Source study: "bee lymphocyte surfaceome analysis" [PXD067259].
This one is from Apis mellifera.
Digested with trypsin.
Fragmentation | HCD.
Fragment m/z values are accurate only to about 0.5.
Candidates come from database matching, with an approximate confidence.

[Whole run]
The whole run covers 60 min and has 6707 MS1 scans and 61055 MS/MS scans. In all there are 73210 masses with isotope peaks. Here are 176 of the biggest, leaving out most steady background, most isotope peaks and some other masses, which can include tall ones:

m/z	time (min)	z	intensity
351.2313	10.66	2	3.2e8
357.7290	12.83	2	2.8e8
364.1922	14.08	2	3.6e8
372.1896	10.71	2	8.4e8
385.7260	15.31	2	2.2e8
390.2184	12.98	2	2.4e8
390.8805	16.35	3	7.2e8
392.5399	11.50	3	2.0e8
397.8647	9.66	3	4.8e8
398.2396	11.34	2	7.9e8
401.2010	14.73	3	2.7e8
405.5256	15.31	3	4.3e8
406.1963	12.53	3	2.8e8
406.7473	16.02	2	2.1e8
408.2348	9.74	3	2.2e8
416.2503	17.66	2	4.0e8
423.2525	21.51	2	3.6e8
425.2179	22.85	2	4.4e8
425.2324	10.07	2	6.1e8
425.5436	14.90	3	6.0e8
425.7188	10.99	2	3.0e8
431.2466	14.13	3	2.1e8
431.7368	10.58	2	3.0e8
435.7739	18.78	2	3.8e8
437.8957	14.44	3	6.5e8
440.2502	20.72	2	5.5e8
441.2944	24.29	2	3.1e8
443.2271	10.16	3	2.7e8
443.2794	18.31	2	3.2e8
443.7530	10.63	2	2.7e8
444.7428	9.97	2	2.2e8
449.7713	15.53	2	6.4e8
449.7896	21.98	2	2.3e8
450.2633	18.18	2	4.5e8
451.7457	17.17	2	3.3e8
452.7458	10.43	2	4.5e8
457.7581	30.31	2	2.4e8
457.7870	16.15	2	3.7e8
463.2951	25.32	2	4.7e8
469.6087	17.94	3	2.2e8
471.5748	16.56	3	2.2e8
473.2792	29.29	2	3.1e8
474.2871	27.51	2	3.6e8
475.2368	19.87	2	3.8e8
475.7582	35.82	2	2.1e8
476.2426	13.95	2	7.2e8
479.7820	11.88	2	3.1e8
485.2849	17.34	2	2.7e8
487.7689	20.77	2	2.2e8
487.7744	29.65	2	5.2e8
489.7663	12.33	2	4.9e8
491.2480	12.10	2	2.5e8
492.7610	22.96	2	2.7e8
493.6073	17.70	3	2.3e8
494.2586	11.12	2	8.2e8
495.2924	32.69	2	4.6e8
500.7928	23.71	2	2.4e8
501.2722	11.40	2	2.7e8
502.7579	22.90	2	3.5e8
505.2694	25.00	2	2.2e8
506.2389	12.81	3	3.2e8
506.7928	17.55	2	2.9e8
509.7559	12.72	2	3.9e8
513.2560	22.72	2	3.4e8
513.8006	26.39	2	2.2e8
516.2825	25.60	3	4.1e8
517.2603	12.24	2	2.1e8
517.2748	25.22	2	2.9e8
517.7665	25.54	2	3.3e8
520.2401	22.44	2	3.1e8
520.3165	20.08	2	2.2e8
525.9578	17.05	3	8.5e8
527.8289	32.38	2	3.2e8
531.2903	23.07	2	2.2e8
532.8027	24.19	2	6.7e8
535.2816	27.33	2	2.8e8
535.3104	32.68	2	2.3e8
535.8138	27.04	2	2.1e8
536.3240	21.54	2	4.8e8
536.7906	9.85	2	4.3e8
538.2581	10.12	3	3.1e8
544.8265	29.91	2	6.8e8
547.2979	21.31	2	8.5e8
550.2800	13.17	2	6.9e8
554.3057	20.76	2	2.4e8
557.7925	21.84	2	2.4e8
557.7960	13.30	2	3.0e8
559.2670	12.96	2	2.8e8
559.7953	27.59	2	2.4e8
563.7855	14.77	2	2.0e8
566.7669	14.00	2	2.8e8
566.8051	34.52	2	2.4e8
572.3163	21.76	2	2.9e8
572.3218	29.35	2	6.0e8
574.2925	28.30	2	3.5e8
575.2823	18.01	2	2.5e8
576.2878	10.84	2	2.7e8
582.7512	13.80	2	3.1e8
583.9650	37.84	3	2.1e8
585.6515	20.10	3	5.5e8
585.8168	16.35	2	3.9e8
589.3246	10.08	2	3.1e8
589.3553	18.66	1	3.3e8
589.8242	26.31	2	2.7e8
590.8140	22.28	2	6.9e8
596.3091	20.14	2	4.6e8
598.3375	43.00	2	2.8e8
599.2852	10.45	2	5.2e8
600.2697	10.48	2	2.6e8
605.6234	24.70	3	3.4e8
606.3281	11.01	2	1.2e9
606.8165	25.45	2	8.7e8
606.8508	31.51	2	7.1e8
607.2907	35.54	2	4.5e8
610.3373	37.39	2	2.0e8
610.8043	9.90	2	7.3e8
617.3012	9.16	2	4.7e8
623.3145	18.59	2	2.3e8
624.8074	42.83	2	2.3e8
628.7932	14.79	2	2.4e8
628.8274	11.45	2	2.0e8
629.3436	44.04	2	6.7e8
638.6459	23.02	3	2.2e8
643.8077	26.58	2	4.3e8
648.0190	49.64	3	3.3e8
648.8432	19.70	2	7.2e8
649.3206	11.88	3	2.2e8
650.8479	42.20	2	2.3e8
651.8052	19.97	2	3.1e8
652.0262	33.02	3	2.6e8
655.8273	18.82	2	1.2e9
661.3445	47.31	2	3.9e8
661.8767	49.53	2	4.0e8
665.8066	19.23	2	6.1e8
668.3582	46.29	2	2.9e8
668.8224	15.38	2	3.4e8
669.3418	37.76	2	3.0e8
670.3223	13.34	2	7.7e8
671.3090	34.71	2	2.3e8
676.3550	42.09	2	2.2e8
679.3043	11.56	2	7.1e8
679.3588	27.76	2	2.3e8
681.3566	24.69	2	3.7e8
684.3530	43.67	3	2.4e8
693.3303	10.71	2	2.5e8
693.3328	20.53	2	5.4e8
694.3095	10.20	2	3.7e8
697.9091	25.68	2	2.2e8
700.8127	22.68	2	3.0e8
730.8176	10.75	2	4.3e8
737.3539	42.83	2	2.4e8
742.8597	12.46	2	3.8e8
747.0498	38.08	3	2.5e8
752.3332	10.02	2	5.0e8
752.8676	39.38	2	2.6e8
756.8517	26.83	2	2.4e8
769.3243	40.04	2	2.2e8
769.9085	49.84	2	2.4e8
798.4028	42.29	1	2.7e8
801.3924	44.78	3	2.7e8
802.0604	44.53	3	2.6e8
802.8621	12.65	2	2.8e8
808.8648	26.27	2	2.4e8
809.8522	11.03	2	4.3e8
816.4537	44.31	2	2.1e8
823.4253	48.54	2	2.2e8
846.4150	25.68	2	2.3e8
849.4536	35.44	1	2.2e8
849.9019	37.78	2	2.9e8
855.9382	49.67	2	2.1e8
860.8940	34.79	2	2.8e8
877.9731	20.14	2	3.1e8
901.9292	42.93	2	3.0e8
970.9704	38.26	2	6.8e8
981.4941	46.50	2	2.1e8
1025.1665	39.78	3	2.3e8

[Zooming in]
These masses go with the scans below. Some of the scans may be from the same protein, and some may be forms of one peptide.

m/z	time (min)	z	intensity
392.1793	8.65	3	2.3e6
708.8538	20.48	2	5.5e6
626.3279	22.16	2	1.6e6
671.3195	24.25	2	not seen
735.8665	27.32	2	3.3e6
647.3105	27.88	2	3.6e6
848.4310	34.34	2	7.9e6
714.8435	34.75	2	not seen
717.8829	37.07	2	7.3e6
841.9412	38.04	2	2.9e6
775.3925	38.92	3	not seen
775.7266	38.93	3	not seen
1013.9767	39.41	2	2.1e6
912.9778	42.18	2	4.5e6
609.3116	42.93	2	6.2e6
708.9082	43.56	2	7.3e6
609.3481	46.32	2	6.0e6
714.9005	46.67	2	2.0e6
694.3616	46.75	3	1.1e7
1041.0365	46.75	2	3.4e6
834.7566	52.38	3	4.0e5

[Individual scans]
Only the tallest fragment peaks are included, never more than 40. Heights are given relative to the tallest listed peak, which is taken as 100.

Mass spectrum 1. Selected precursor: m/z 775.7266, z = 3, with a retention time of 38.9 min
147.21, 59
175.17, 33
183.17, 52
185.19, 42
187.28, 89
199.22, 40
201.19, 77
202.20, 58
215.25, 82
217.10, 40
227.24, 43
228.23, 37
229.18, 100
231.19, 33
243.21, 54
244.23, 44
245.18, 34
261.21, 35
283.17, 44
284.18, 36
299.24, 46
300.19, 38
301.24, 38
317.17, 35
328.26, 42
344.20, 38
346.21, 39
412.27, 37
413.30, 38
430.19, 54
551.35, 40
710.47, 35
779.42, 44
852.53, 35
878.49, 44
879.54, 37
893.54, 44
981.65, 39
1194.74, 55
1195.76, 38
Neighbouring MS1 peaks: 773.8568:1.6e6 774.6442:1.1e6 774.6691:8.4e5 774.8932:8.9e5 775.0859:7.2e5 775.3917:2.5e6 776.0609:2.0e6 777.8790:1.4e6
Candidate: IDSNIEDTEINVEAAHAEILK via the M+1 peak
P(correct): 0.90
Also possible: none found
Peak assignments:
147.21, 59 y1
175.17, 33 none
183.17, 52 none
185.19, 42 none
187.28, 89 none
199.22, 40 none
201.19, 77 a2
202.20, 58 none
215.25, 82 none
217.10, 40 none
227.24, 43 none
228.23, 37 none
229.18, 100 b2
231.19, 33 none
243.21, 54 none
244.23, 44 none
245.18, 34 none
261.21, 35 none
283.17, 44 none
284.18, 36 none
299.24, 46 none
300.19, 38 none
301.24, 38 none
317.17, 35 none
328.26, 42 none
344.20, 38 none
346.21, 39 none
412.27, 37 b4-H2O
413.30, 38 none
430.19, 54 b4
551.35, 40 none
710.47, 35 y6
779.42, 44 none
852.53, 35 y8
878.49, 44 none
879.54, 37 none
893.54, 44 none
981.65, 39 y9
1194.74, 55 y11
1195.76, 38 y11 isotope

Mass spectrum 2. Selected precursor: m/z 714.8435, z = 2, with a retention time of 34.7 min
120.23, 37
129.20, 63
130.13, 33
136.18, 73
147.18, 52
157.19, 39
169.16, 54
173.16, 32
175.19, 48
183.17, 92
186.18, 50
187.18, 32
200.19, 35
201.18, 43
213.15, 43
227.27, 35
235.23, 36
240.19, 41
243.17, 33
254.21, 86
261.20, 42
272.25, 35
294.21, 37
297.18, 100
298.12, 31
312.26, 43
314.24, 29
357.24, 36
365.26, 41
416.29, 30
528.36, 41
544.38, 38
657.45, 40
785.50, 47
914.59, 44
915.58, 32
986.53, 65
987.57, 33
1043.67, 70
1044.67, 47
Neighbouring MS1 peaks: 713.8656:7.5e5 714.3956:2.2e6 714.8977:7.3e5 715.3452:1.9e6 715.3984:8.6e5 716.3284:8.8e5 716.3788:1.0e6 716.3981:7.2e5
Candidate: EGQQPDVFYAFK
P(correct): 0.99
Also possible: none found
Peak assignments:
120.23, 37 imm F
129.20, 63 y1-H2O
130.13, 33 none
136.18, 73 imm Y
147.18, 52 y1
157.19, 39 none
169.16, 54 b2-H2O
173.16, 32 none
175.19, 48 none
183.17, 92 none
186.18, 50 none
187.18, 32 none
200.19, 35 none
201.18, 43 none
213.15, 43 none
227.27, 35 none
235.23, 36 none
240.19, 41 none
243.17, 33 none
254.21, 86 none
261.20, 42 none
272.25, 35 none
294.21, 37 y2
297.18, 100 b3-H2O
298.12, 31 none
312.26, 43 none
314.24, 29 none
357.24, 36 none
365.26, 41 y3
416.29, 30 none
528.36, 41 y4
544.38, 38 none
657.45, 40 y5-H2O
785.50, 47 none
914.59, 44 none
915.58, 32 none
986.53, 65 y8
987.57, 33 y8 isotope
1043.67, 70 none
1044.67, 47 none

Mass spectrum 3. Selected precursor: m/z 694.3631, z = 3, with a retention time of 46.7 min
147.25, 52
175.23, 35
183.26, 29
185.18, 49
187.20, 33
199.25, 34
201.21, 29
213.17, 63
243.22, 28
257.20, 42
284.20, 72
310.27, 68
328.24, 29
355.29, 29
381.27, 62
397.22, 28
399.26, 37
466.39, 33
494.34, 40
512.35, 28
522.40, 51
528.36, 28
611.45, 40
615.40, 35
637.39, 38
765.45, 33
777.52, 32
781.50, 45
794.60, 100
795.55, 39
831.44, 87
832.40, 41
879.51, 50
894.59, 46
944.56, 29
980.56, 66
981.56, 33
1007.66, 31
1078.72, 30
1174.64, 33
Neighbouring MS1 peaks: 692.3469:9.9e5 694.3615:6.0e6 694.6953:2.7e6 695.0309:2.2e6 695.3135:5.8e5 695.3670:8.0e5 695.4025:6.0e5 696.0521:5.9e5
Candidate: GAQAAIVVYDITNQDTFVR
P(correct): 0.99
Also possible: none found
Peak assignments:
147.25, 52 none
175.23, 35 y1
183.26, 29 none
185.18, 49 none
187.20, 33 none
199.25, 34 none
201.21, 29 none
213.17, 63 none
243.22, 28 none
257.20, 42 b3
284.20, 72 none
310.27, 68 b4-H2O
328.24, 29 b4
355.29, 29 none
381.27, 62 b5-H2O
397.22, 28 none
399.26, 37 b5
466.39, 33 none
494.34, 40 none
512.35, 28 b6
522.40, 51 y4
528.36, 28 none
611.45, 40 b7
615.40, 35 none
637.39, 38 y5
765.45, 33 y6
777.52, 32 none
781.50, 45 none
794.60, 100 none
795.55, 39 none
831.44, 87 none
832.40, 41 none
879.51, 50 y7
894.59, 46 none
944.56, 29 none
980.56, 66 y8
981.56, 33 y8 isotope
1007.66, 31 none
1078.72, 30 none
1174.64, 33 none

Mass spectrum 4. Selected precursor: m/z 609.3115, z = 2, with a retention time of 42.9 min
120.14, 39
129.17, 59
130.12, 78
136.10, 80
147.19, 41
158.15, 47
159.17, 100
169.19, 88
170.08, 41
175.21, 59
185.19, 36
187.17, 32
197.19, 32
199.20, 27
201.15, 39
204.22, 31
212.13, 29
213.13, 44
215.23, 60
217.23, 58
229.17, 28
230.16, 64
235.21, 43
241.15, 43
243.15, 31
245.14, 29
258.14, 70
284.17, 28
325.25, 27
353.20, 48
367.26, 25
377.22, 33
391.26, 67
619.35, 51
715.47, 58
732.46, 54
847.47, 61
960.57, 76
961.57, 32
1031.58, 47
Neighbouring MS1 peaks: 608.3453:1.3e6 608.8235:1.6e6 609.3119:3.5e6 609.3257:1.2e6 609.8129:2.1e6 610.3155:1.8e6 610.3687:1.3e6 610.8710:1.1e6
Candidate: WALDISELDR
P(correct): 0.99
Also possible: none found
Peak assignments:
120.14, 39 none
129.17, 59 none
130.12, 78 none
136.10, 80 none
147.19, 41 none
158.15, 47 none
159.17, 100 none
169.19, 88 none
170.08, 41 none
175.21, 59 y1
185.19, 36 none
187.17, 32 none
197.19, 32 none
199.20, 27 none
201.15, 39 none
204.22, 31 none
212.13, 29 none
213.13, 44 none
215.23, 60 none
217.23, 58 none
229.17, 28 none
230.16, 64 a2
235.21, 43 none
241.15, 43 none
243.15, 31 none
245.14, 29 none
258.14, 70 b2
284.17, 28 none
325.25, 27 none
353.20, 48 b3-H2O
367.26, 25 none
377.22, 33 none
391.26, 67 none
619.35, 51 y5
715.47, 58 none
732.46, 54 y6
847.47, 61 y7
960.57, 76 y8
961.57, 32 y8 isotope
1031.58, 47 y9

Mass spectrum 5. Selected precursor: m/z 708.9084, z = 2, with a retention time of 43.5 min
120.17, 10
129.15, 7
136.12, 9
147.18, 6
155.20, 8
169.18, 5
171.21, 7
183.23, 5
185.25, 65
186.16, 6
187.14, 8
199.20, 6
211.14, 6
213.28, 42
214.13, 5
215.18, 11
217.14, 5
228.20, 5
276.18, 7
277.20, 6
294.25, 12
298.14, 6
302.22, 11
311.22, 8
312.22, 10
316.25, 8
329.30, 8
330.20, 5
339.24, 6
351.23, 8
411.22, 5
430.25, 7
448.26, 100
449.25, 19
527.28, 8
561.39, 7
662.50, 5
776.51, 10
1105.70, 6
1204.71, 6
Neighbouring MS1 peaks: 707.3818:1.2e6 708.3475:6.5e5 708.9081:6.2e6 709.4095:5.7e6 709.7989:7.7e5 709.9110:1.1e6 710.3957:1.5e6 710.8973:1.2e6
Candidate: LVVDTLNTIPGFK
P(correct): 0.99
Also possible: none found
Peak assignments:
120.17, 10 imm F
129.15, 7 y1-H2O
136.12, 9 none
147.18, 6 y1
155.20, 8 none
169.18, 5 none
171.21, 7 none
183.23, 5 none
185.25, 65 a2
186.16, 6 none
187.14, 8 none
199.20, 6 none
211.14, 6 none
213.28, 42 b2
214.13, 5 none
215.18, 11 none
217.14, 5 none
228.20, 5 none
276.18, 7 y2-H2O
277.20, 6 none
294.25, 12 y2 or b3-H2O
298.14, 6 none
302.22, 11 none
311.22, 8 none
312.22, 10 b3
316.25, 8 none
329.30, 8 none
330.20, 5 none
339.24, 6 none
351.23, 8 y3
411.22, 5 none
430.25, 7 y4-H2O
448.26, 100 y4
449.25, 19 y4 isotope
527.28, 8 none
561.39, 7 y5
662.50, 5 y6
776.51, 10 y7
1105.70, 6 none
1204.71, 6 y11

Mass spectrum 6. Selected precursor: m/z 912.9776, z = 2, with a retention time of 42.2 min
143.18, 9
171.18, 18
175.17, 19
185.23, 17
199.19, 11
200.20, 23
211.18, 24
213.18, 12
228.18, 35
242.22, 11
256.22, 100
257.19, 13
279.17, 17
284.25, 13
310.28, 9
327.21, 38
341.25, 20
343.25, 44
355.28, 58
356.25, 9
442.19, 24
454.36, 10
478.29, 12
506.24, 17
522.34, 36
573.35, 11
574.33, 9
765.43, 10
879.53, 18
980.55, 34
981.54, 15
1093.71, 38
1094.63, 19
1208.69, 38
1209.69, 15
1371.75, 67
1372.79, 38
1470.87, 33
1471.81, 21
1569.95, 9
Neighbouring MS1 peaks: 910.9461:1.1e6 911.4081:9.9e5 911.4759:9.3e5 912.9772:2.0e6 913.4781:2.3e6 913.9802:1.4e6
Compared with scan 3, the neutral mass is about 256.13 Da lighter. The peaks in common include scan 3's y1, y4, y6, y7 and y8. Moved by the same mass: that scan's b5 to 143.18 (b2 here), b6 to 256.22 (b3 here), b7 to 355.28 (b4 here).
Candidate: AAIVVYDITNQDTFVR
P(correct): 0.99
Also possible: none found
Peak assignments:
143.18, 9 b2
171.18, 18 none
175.17, 19 y1
185.23, 17 none
199.19, 11 none
200.20, 23 none
211.18, 24 none
213.18, 12 none
228.18, 35 a3
242.22, 11 none
256.22, 100 b3
257.19, 13 none
279.17, 17 none
284.25, 13 none
310.28, 9 none
327.21, 38 none
341.25, 20 none
343.25, 44 none
355.28, 58 b4
356.25, 9 b4 isotope
442.19, 24 none
454.36, 10 b5
478.29, 12 none
506.24, 17 none
522.34, 36 y4
573.35, 11 none
574.33, 9 none
765.43, 10 y6
879.53, 18 y7
980.55, 34 y8
981.54, 15 y8 isotope
1093.71, 38 y9
1094.63, 19 y9 isotope
1208.69, 38 y10
1209.69, 15 y10 isotope
1371.75, 67 y11
1372.79, 38 y11 isotope
1470.87, 33 y12
1471.81, 21 y12 isotope
1569.95, 9 y13

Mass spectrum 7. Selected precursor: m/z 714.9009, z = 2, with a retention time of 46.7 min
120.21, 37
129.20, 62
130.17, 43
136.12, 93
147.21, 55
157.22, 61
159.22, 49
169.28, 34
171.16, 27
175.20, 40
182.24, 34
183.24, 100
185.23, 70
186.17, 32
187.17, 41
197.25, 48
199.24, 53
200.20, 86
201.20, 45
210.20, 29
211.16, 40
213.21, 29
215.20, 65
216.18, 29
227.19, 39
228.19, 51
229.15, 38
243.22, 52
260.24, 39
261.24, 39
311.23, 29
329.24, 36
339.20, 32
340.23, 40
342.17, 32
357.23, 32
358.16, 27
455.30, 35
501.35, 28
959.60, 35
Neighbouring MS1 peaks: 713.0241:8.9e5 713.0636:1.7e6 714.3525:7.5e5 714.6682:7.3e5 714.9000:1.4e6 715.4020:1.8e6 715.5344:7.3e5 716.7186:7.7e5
Candidate: QVEIEELTNIIK
P(correct): 0.90
Also possible: none found
Peak assignments:
120.21, 37 none
129.20, 62 y1-H2O
130.17, 43 none
136.12, 93 none
147.21, 55 y1
157.22, 61 none
159.22, 49 none
169.28, 34 none
171.16, 27 none
175.20, 40 none
182.24, 34 none
183.24, 100 none
185.23, 70 none
186.17, 32 none
187.17, 41 none
197.25, 48 none
199.24, 53 none
200.20, 86 a2
201.20, 45 none
210.20, 29 b2-H2O
211.16, 40 b2-NH3
213.21, 29 none
215.20, 65 none
216.18, 29 none
227.19, 39 none
228.19, 51 b2
229.15, 38 none
243.22, 52 none
260.24, 39 y2
261.24, 39 none
311.23, 29 none
329.24, 36 a3
339.20, 32 b3-H2O
340.23, 40 b3-NH3
342.17, 32 none
357.23, 32 b3
358.16, 27 none
455.30, 35 none
501.35, 28 none
959.60, 35 y8

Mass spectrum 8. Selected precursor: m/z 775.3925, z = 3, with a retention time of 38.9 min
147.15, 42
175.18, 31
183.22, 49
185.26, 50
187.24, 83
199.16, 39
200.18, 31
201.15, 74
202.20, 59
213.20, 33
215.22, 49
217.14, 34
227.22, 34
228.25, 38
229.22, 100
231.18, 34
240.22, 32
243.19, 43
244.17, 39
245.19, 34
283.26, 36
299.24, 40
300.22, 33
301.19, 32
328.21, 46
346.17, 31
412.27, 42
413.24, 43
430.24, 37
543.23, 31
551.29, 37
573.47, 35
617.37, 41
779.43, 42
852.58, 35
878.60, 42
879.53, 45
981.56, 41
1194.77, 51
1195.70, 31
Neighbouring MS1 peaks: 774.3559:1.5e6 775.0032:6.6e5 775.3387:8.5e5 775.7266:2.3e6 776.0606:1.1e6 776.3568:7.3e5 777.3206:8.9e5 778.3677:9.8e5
Candidate: IDSNIEDTEINVEAAHAEILK
P(correct): 0.90
Also possible: none found
Peak assignments:
147.15, 42 y1
175.18, 31 none
183.22, 49 none
185.26, 50 none
187.24, 83 none
199.16, 39 none
200.18, 31 none
201.15, 74 a2
202.20, 59 none
213.20, 33 none
215.22, 49 none
217.14, 34 none
227.22, 34 none
228.25, 38 none
229.22, 100 b2
231.18, 34 none
240.22, 32 none
243.19, 43 none
244.17, 39 none
245.19, 34 none
283.26, 36 none
299.24, 40 none
300.22, 33 none
301.19, 32 none
328.21, 46 none
346.17, 31 none
412.27, 42 none
413.24, 43 b4-NH3
430.24, 37 b4
543.23, 31 b5
551.29, 37 none
573.47, 35 y5
617.37, 41 none
779.43, 42 none
852.58, 35 y8
878.60, 42 none
879.53, 45 none
981.56, 41 y9
1194.77, 51 y11
1195.70, 31 y11 isotope

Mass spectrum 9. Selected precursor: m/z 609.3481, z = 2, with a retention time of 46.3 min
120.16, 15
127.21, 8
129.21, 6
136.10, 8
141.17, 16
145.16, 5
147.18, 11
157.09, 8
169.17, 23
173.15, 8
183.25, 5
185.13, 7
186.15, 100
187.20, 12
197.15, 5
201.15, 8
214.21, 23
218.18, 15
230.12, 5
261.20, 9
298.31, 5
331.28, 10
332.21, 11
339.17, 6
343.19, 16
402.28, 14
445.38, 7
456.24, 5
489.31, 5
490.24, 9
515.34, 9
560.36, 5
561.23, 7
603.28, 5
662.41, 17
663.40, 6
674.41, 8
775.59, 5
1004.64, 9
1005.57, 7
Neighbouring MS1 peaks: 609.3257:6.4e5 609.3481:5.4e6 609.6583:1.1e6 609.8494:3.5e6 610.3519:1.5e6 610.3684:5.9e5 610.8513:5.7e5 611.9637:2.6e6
Candidate: NVNDIFLAIAK
P(correct): 0.99
Also possible: none found
Peak assignments:
120.16, 15 imm F
127.21, 8 none
129.21, 6 y1-H2O
136.10, 8 none
141.17, 16 none
145.16, 5 none
147.18, 11 y1
157.09, 8 none
169.17, 23 none
173.15, 8 none
183.25, 5 none
185.13, 7 none
186.15, 100 a2
187.20, 12 none
197.15, 5 b2-NH3
201.15, 8 y2-NH3
214.21, 23 b2
218.18, 15 y2
230.12, 5 none
261.20, 9 none
298.31, 5 none
331.28, 10 y3
332.21, 11 y6++
339.17, 6 none
343.19, 16 none
402.28, 14 y4
445.38, 7 none
456.24, 5 none
489.31, 5 none
490.24, 9 none
515.34, 9 y5
560.36, 5 none
561.23, 7 none
603.28, 5 none
662.41, 17 y6
663.40, 6 y6 isotope
674.41, 8 none
775.59, 5 y7
1004.64, 9 y9
1005.57, 7 y9 isotope

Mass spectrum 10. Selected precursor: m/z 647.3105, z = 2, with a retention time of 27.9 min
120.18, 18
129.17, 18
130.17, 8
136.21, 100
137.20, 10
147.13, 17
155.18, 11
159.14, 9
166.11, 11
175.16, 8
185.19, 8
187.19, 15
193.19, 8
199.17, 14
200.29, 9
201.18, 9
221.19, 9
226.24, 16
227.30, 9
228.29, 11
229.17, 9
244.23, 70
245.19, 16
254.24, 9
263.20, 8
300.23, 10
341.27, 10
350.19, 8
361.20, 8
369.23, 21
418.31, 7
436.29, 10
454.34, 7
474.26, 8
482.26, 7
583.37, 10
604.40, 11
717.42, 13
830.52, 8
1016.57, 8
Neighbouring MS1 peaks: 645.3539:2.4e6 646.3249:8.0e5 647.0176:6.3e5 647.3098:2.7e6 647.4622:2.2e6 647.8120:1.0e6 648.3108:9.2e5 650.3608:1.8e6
Candidate: GGYGEIINMDPK
P(correct): 0.99
Also possible: none found
Peak assignments:
120.18, 18 none
129.17, 18 y1-H2O
130.17, 8 none
136.21, 100 imm Y
137.20, 10 none
147.13, 17 y1
155.18, 11 none
159.14, 9 none
166.11, 11 none
175.16, 8 none
185.19, 8 none
187.19, 15 none
193.19, 8 none
199.17, 14 none
200.29, 9 none
201.18, 9 none
221.19, 9 none
226.24, 16 y2-H2O
227.30, 9 none
228.29, 11 none
229.17, 9 none
244.23, 70 y2
245.19, 16 none
254.24, 9 none
263.20, 8 none
300.23, 10 none
341.27, 10 y3-H2O
350.19, 8 none
361.20, 8 none
369.23, 21 none
418.31, 7 none
436.29, 10 a5
454.34, 7 none
474.26, 8 none
482.26, 7 none
583.37, 10 none
604.40, 11 y5
717.42, 13 y6
830.52, 8 y7
1016.57, 8 y9

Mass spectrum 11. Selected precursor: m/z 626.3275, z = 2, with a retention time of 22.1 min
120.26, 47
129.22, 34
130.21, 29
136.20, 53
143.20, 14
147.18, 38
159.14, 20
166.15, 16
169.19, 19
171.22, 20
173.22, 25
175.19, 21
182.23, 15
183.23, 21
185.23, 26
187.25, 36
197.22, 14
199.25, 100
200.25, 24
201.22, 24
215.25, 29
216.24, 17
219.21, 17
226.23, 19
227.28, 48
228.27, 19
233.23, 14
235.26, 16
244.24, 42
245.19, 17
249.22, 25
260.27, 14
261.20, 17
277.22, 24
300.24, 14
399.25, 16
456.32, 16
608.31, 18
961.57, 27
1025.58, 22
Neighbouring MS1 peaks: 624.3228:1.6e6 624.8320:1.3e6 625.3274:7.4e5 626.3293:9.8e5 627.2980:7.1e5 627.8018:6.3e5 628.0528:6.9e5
Candidate: unknown

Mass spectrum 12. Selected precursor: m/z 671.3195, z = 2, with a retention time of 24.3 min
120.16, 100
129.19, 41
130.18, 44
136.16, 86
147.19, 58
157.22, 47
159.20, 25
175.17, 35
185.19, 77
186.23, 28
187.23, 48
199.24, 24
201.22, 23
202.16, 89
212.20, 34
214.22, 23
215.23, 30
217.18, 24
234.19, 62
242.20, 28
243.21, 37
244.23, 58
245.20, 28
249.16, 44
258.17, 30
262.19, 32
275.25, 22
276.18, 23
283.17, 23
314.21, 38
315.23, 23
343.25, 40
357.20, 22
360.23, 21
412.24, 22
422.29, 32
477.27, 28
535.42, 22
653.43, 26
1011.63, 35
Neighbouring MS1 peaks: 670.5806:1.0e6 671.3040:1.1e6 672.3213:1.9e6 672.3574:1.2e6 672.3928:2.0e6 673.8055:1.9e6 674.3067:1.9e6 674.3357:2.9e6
Candidate: SNEPSYELFQK
P(correct): 0.99
Also possible: none found
Peak assignments:
120.16, 100 imm F
129.19, 41 y1-H2O
130.18, 44 none
136.16, 86 imm Y
147.19, 58 y1
157.22, 47 none
159.20, 25 none
175.17, 35 none
185.19, 77 b2-NH3
186.23, 28 none
187.23, 48 none
199.24, 24 none
201.22, 23 none
202.16, 89 b2
212.20, 34 none
214.22, 23 none
215.23, 30 none
217.18, 24 none
234.19, 62 none
242.20, 28 none
243.21, 37 none
244.23, 58 none
245.20, 28 none
249.16, 44 none
258.17, 30 y2-NH3
262.19, 32 none
275.25, 22 y2
276.18, 23 none
283.17, 23 none
314.21, 38 b3-NH3
315.23, 23 none
343.25, 40 none
357.20, 22 none
360.23, 21 none
412.24, 22 none
422.29, 32 y3
477.27, 28 none
535.42, 22 y4
653.43, 26 none
1011.63, 35 y8

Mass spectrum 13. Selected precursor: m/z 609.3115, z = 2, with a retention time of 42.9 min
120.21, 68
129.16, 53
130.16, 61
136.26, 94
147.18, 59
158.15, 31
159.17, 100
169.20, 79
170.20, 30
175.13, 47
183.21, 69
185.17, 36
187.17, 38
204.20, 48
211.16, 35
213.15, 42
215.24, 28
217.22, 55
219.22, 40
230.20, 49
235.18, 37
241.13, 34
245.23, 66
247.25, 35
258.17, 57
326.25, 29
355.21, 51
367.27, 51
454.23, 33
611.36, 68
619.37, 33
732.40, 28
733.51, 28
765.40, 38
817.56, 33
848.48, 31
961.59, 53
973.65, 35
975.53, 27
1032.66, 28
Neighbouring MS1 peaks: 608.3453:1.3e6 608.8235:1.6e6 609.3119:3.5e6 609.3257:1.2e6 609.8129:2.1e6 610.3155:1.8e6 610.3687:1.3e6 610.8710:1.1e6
The same precursor as scan 4 and at about the same time. The peaks in common include that scan's b2, y1, y5 and y6.
Candidate: WALDISELDR
P(correct): 0.90
Also possible: none found
Peak assignments:
120.21, 68 none
129.16, 53 none
130.16, 61 none
136.26, 94 none
147.18, 59 none
158.15, 31 none
159.17, 100 none
169.20, 79 none
170.20, 30 none
175.13, 47 y1
183.21, 69 none
185.17, 36 none
187.17, 38 none
204.20, 48 none
211.16, 35 none
213.15, 42 none
215.24, 28 none
217.22, 55 none
219.22, 40 none
230.20, 49 a2
235.18, 37 none
241.13, 34 none
245.23, 66 none
247.25, 35 none
258.17, 57 b2
326.25, 29 none
355.21, 51 none
367.27, 51 none
454.23, 33 none
611.36, 68 none
619.37, 33 y5
732.40, 28 y6
733.51, 28 none
765.40, 38 none
817.56, 33 none
848.48, 31 none
961.59, 53 none
973.65, 35 none
975.53, 27 none
1032.66, 28 none

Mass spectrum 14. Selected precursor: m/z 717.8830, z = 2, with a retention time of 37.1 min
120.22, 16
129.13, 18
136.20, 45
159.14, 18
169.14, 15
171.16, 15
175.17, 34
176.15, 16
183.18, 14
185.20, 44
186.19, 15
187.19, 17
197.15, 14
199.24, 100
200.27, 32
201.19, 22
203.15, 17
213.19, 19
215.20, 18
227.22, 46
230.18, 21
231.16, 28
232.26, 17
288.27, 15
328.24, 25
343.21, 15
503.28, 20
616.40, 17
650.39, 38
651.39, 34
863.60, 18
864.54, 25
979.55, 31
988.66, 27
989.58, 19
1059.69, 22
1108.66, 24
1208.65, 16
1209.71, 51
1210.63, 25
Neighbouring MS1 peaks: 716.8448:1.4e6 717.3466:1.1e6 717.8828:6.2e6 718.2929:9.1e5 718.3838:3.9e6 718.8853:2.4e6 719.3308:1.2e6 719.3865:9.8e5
Candidate: ILTEDNVFTNLR
P(correct): 0.99
Also possible: none found
Peak assignments:
120.22, 16 imm F
129.13, 18 none
136.20, 45 none
159.14, 18 none
169.14, 15 none
171.16, 15 none
175.17, 34 y1
176.15, 16 none
183.18, 14 none
185.20, 44 none
186.19, 15 none
187.19, 17 none
197.15, 14 none
199.24, 100 a2
200.27, 32 none
201.19, 22 none
203.15, 17 none
213.19, 19 none
215.20, 18 none
227.22, 46 b2
230.18, 21 none
231.16, 28 none
232.26, 17 none
288.27, 15 y2
328.24, 25 b3
343.21, 15 none
503.28, 20 y4
616.40, 17 none
650.39, 38 y5
651.39, 34 none
863.60, 18 y7
864.54, 25 none
979.55, 31 none
988.66, 27 none
989.58, 19 none
1059.69, 22 none
1108.66, 24 none
1208.65, 16 y10
1209.71, 51 none
1210.63, 25 none

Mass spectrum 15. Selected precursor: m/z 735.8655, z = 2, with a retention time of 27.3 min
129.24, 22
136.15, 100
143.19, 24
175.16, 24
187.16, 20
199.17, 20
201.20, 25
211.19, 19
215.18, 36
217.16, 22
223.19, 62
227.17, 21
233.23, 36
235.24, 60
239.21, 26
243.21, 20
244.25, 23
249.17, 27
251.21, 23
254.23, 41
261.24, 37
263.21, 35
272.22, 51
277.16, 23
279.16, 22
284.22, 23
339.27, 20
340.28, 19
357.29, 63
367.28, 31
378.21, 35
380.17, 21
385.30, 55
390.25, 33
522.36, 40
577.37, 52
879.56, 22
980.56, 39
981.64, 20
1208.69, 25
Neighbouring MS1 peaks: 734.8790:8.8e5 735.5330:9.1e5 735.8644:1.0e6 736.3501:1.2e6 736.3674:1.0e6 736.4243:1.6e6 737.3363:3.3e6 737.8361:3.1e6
Compared with scan 6, the neutral mass is about 354.22 Da lighter. The peaks in common include that scan's y1, y4, y7, y8 and y10.
Candidate: VYDITNQDTFVR
P(correct): 0.99
Also possible: none found
Peak assignments:
129.24, 22 none
136.15, 100 imm Y
143.19, 24 none
175.16, 24 y1
187.16, 20 none
199.17, 20 none
201.20, 25 none
211.19, 19 none
215.18, 36 none
217.16, 22 none
223.19, 62 none
227.17, 21 none
233.23, 36 none
235.24, 60 a2
239.21, 26 none
243.21, 20 none
244.25, 23 none
249.17, 27 none
251.21, 23 none
254.23, 41 none
261.24, 37 none
263.21, 35 b2
272.22, 51 none
277.16, 23 none
279.16, 22 none
284.22, 23 none
339.27, 20 none
340.28, 19 none
357.29, 63 none
367.28, 31 none
378.21, 35 b3
380.17, 21 none
385.30, 55 none
390.25, 33 none
522.36, 40 y4
577.37, 52 none
879.56, 22 y7
980.56, 39 y8
981.64, 20 y8 isotope
1208.69, 25 y10

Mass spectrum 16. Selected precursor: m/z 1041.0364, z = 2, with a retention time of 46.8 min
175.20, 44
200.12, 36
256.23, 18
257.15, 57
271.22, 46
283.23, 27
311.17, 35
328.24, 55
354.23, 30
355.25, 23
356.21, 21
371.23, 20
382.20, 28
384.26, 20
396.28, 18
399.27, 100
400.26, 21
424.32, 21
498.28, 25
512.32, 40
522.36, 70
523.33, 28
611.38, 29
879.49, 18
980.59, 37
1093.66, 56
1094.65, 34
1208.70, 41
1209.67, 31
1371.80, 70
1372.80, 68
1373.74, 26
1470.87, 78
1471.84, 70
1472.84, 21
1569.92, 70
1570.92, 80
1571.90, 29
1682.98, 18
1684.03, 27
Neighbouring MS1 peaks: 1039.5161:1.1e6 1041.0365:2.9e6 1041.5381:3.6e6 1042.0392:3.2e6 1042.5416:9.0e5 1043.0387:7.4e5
The same neutral mass as scan 3, in a different charge state and at about the same time. Recurring here: scan 3's b4, b5, b6, b7, y1, y4, y7 and y8.
Candidate: GAQAAIVVYDITNQDTFVR
P(correct): 0.99
Also possible: none found
Peak assignments:
175.20, 44 y1
200.12, 36 none
256.23, 18 y2-H2O
257.15, 57 b3
271.22, 46 none
283.23, 27 none
311.17, 35 b4-NH3
328.24, 55 b4
354.23, 30 none
355.25, 23 none
356.21, 21 none
371.23, 20 a5
382.20, 28 b5-NH3
384.26, 20 none
396.28, 18 none
399.27, 100 b5
400.26, 21 b5 isotope
424.32, 21 none
498.28, 25 none
512.32, 40 b6
522.36, 70 y4
523.33, 28 y4 isotope
611.38, 29 b7
879.49, 18 y7
980.59, 37 y8
1093.66, 56 y9
1094.65, 34 y9 isotope
1208.70, 41 y10
1209.67, 31 y10 isotope
1371.80, 70 y11
1372.80, 68 y11 isotope
1373.74, 26 none
1470.87, 78 y12
1471.84, 70 y12 isotope
1472.84, 21 none
1569.92, 70 y13
1570.92, 80 y13 isotope
1571.90, 29 none
1682.98, 18 y14
1684.03, 27 none

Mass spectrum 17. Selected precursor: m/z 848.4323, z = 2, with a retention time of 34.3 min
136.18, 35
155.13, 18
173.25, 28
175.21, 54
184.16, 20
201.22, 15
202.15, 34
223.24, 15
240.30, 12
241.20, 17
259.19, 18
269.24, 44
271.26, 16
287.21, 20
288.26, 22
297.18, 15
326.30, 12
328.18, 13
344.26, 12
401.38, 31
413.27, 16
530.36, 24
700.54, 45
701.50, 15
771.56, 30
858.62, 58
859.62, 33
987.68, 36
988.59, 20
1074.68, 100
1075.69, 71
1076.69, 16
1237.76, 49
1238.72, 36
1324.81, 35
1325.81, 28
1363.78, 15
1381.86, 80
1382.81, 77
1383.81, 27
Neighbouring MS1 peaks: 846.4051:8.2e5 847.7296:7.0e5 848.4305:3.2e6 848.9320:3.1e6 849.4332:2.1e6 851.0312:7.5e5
Candidate: GGSIGSYSESAGIEIIR
P(correct): 0.99
Also possible: none found
Peak assignments:
136.18, 35 imm Y
155.13, 18 none
173.25, 28 none
175.21, 54 y1
184.16, 20 b3-H2O
201.22, 15 none
202.15, 34 b3
223.24, 15 none
240.30, 12 none
241.20, 17 none
259.19, 18 none
269.24, 44 none
271.26, 16 y2-NH3
287.21, 20 a4
288.26, 22 y2
297.18, 15 b4-H2O
326.30, 12 none
328.18, 13 none
344.26, 12 a5
401.38, 31 y3
413.27, 16 none
530.36, 24 y4
700.54, 45 y6
701.50, 15 y6 isotope
771.56, 30 y7
858.62, 58 y8
859.62, 33 y8 isotope
987.68, 36 y9
988.59, 20 y9 isotope
1074.68, 100 y10
1075.69, 71 y10 isotope
1076.69, 16 none
1237.76, 49 y11
1238.72, 36 y11 isotope
1324.81, 35 y12
1325.81, 28 y12 isotope
1363.78, 15 y13-H2O
1381.86, 80 y13
1382.81, 77 y13 isotope
1383.81, 27 none

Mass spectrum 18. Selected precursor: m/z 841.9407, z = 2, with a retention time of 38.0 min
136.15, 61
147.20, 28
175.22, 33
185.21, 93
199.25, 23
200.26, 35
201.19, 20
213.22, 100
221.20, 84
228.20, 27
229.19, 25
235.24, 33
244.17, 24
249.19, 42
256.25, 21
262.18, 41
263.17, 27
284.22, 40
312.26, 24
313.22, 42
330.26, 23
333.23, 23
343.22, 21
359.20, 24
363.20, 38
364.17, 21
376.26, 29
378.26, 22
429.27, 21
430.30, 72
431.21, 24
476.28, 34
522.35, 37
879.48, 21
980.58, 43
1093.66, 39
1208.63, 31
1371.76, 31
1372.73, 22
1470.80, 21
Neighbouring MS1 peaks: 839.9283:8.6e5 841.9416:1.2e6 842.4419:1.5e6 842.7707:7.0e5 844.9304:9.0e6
Against scan 6, this peptide measures about 142.07 Da lighter. The peaks in common include that scan's y1, y4, y7, y8, y9, y10, y11 and y12. Shifted by that mass: scan 6's b4 to 213.22 (b2 here), b5 to 312.26 (b3 here).
Candidate: IVVYDITNQDTFVR
P(correct): 0.99
Also possible: none found
Peak assignments:
136.15, 61 imm Y
147.20, 28 none
175.22, 33 y1
185.21, 93 a2
199.25, 23 none
200.26, 35 none
201.19, 20 none
213.22, 100 b2
221.20, 84 none
228.20, 27 none
229.19, 25 none
235.24, 33 none
244.17, 24 none
249.19, 42 none
256.25, 21 y2-H2O
262.18, 41 none
263.17, 27 none
284.22, 40 a3
312.26, 24 b3
313.22, 42 none
330.26, 23 none
333.23, 23 none
343.22, 21 none
359.20, 24 none
363.20, 38 none
364.17, 21 none
376.26, 29 none
378.26, 22 none
429.27, 21 none
430.30, 72 none
431.21, 24 none
476.28, 34 none
522.35, 37 y4
879.48, 21 y7
980.58, 43 y8
1093.66, 39 y9
1208.63, 31 y10
1371.76, 31 y11
1372.73, 22 y11 isotope
1470.80, 21 y12

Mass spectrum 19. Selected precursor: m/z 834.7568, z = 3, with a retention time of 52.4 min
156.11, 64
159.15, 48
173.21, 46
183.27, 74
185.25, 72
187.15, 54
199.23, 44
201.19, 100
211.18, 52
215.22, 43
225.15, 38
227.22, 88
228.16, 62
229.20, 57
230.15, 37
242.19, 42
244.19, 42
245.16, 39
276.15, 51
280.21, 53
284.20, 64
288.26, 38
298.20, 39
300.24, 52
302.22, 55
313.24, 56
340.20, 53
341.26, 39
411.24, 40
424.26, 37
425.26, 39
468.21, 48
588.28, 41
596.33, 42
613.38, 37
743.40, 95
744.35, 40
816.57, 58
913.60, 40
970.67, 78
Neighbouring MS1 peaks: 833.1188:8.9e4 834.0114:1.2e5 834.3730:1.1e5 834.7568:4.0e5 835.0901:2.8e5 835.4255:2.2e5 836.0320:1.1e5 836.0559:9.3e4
Candidate: AETMQSIESTIVELGGIFQQLAH
P(correct): 0.90
Also possible: none found
Peak assignments:
156.11, 64 y1
159.15, 48 none
173.21, 46 a2
183.27, 74 none
185.25, 72 none
187.15, 54 none
199.23, 44 none
201.19, 100 b2
211.18, 52 none
215.22, 43 none
225.15, 38 none
227.22, 88 y2
228.16, 62 none
229.20, 57 none
230.15, 37 none
242.19, 42 none
244.19, 42 none
245.16, 39 none
276.15, 51 none
280.21, 53 none
284.20, 64 b3-H2O
288.26, 38 none
298.20, 39 none
300.24, 52 none
302.22, 55 b3
313.24, 56 none
340.20, 53 y3
341.26, 39 none
411.24, 40 none
424.26, 37 none
425.26, 39 none
468.21, 48 y4
588.28, 41 none
596.33, 42 y5
613.38, 37 none
743.40, 95 y6
744.35, 40 y6 isotope
816.57, 58 none
913.60, 40 y8
970.67, 78 y9

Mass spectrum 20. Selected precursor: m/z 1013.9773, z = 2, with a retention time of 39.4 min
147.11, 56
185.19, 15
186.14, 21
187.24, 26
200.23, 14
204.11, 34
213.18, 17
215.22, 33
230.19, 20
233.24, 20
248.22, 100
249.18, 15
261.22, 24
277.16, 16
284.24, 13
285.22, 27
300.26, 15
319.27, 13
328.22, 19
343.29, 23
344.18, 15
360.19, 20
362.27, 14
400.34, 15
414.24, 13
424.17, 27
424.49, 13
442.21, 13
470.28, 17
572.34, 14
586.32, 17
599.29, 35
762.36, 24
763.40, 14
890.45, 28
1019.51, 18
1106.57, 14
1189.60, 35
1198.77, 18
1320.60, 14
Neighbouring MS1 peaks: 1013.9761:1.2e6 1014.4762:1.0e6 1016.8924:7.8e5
Candidate: GQFHEYQESTIGAAFLTQ
P(correct): 0.99
Also possible: none found
Peak assignments:
147.11, 56 y1
185.19, 15 none
186.14, 21 b2
187.24, 26 none
200.23, 14 none
204.11, 34 none
213.18, 17 none
215.22, 33 none
230.19, 20 y2-H2O
233.24, 20 none
248.22, 100 y2
249.18, 15 none
261.22, 24 none
277.16, 16 none
284.24, 13 none
285.22, 27 none
300.26, 15 none
319.27, 13 none
328.22, 19 none
343.29, 23 y3-H2O
344.18, 15 none
360.19, 20 none
362.27, 14 none
400.34, 15 none
414.24, 13 none
424.17, 27 none
424.49, 13 none
442.21, 13 a4
470.28, 17 b4
572.34, 14 none
586.32, 17 none
599.29, 35 b5
762.36, 24 b6
763.40, 14 b6 isotope
890.45, 28 b7
1019.51, 18 b8
1106.57, 14 b9
1189.60, 35 b10-H2O
1198.77, 18 none
1320.60, 14 b11

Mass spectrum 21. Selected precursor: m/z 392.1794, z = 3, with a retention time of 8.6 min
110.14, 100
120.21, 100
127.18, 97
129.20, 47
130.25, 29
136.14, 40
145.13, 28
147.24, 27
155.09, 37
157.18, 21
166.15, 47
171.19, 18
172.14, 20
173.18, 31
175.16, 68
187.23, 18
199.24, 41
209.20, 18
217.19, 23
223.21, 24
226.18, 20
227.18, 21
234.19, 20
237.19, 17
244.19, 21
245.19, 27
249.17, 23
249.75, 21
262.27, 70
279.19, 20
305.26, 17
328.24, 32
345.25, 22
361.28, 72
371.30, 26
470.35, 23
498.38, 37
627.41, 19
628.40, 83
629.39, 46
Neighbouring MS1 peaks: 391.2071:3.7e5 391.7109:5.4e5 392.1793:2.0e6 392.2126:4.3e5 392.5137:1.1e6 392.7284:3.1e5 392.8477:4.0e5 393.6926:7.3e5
Candidate: DGNFNEHVSR
P(correct): 0.99
Also possible: none found
Peak assignments:
110.14, 100 imm H
120.21, 100 imm F
127.18, 97 none
129.20, 47 none
130.25, 29 none
136.14, 40 none
145.13, 28 a2
147.24, 27 none
155.09, 37 b2-H2O
157.18, 21 y1-H2O
166.15, 47 none
171.19, 18 none
172.14, 20 none
173.18, 31 b2
175.16, 68 y1
187.23, 18 none
199.24, 41 none
209.20, 18 none
217.19, 23 none
223.21, 24 none
226.18, 20 none
227.18, 21 none
234.19, 20 none
237.19, 17 none
244.19, 21 y2-H2O
245.19, 27 y2-NH3
249.17, 23 none
249.75, 21 y4++
262.27, 70 y2
279.19, 20 none
305.26, 17 none
328.24, 32 none
345.25, 22 none
361.28, 72 y3
371.30, 26 y6++
470.35, 23 none
498.38, 37 y4
627.41, 19 y5
628.40, 83 none
629.39, 46 none

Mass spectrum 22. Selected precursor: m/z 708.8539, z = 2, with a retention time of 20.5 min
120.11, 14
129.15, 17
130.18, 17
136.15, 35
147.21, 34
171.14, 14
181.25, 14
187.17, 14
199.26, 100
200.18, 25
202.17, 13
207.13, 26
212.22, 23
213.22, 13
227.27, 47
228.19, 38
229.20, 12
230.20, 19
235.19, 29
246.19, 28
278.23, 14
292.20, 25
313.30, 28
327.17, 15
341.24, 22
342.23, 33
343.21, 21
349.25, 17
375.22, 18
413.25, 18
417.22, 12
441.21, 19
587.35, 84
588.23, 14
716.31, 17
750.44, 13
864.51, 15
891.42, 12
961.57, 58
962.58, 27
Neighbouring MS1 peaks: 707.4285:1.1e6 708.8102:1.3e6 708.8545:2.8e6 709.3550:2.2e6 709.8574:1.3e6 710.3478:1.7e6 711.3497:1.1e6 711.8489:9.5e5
Candidate: LLNDPNYPEDVK
P(correct): 0.99
Also possible: none found
Peak assignments:
120.11, 14 none
129.15, 17 y1-H2O
130.18, 17 none
136.15, 35 imm Y
147.21, 34 y1
171.14, 14 none
181.25, 14 none
187.17, 14 none
199.26, 100 a2
200.18, 25 none
202.17, 13 none
207.13, 26 none
212.22, 23 none
213.22, 13 none
227.27, 47 b2
228.19, 38 none
229.20, 12 none
230.20, 19 none
235.19, 29 none
246.19, 28 y2
278.23, 14 none
292.20, 25 none
313.30, 28 a3
327.17, 15 none
341.24, 22 b3
342.23, 33 none
343.21, 21 none
349.25, 17 none
375.22, 18 none
413.25, 18 none
417.22, 12 none
441.21, 19 none
587.35, 84 y5
588.23, 14 y5 isotope
716.31, 17 none
750.44, 13 y6
864.51, 15 y7
891.42, 12 none
961.57, 58 y8
962.58, 27 y8 isotope

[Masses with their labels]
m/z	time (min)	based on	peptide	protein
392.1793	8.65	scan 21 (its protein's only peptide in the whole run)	DGNFNEHVSR	OBP15 (A0A8U1BZE2) (rests on one peptide)
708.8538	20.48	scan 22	LLNDPNYPEDVK	alanine transaminase (A0A7M7GL01)
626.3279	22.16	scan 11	unlabelled	-
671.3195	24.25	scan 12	SNEPSYELFQK	alanine transaminase (A0A7M7GL01)
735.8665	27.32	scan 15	VYDITNQDTFVR	small monomeric GTPase (A0A7M7L992)
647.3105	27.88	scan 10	GGYGEIINMDPK	alanine transaminase (A0A7M7GL01)
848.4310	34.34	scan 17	GGSIGSYSESAGIEIIR	alanine transaminase (A0A7M7GL01)
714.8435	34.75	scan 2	EGQQPDVFYAFK	alanine transaminase (A0A7M7GL01)
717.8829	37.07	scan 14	ILTEDNVFTNLR	alanine transaminase (A0A7M7GL01)
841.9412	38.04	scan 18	IVVYDITNQDTFVR	small monomeric GTPase (A0A7M7L992)
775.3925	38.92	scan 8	IDSNIEDTEINVEAAHAEILK	Syntaxin-5 (A0A7M7R876)
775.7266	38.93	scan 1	IDSNIEDTEINVEAAHAEILK via the M+1 peak	Syntaxin-5 (A0A7M7R876)
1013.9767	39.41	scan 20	GQFHEYQESTIGAAFLTQ	small monomeric GTPase (A0A7M7L992)
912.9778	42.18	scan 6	AAIVVYDITNQDTFVR	small monomeric GTPase (A0A7M7L992)
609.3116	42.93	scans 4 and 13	WALDISELDR	alanine transaminase (A0A7M7GL01)
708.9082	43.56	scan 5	LVVDTLNTIPGFK	alanine transaminase (A0A7M7GL01)
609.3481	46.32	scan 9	NVNDIFLAIAK	small monomeric GTPase (A0A7M7L992)
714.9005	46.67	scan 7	QVEIEELTNIIK	Syntaxin-5 (A0A7M7R876)
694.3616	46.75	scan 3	GAQAAIVVYDITNQDTFVR	small monomeric GTPase (A0A7M7L992)
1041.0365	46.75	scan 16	GAQAAIVVYDITNQDTFVR	small monomeric GTPase (A0A7M7L992)
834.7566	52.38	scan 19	AETMQSIESTIVELGGIFQQLAH	Syntaxin-5 (A0A7M7R876)

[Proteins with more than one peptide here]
- Scans 1, 7, 8 and 19: 3 peptides of Syntaxin-5 (LOC552117, A0A7M7R876). These scans cover residues 138-149, 279-301 and 313-333 of its 364 residues.
- Scans 2, 4, 5, 10, 12, 13, 14, 17 and 22: 8 peptides of alanine transaminase (409196, A0A7M7GL01). These scans cover residues 69-80, 143-154, 166-182, 262-271, 371-382, 414-424, 439-451 and 478-489 of its 543 residues.
- Scans 3, 6, 9, 15, 16, 18 and 20: 6 peptides of small monomeric GTPase (LOC100577764, A0A7M7L992). These scans cover residues 43-60, 92-110 and 169-179 of its 214 residues.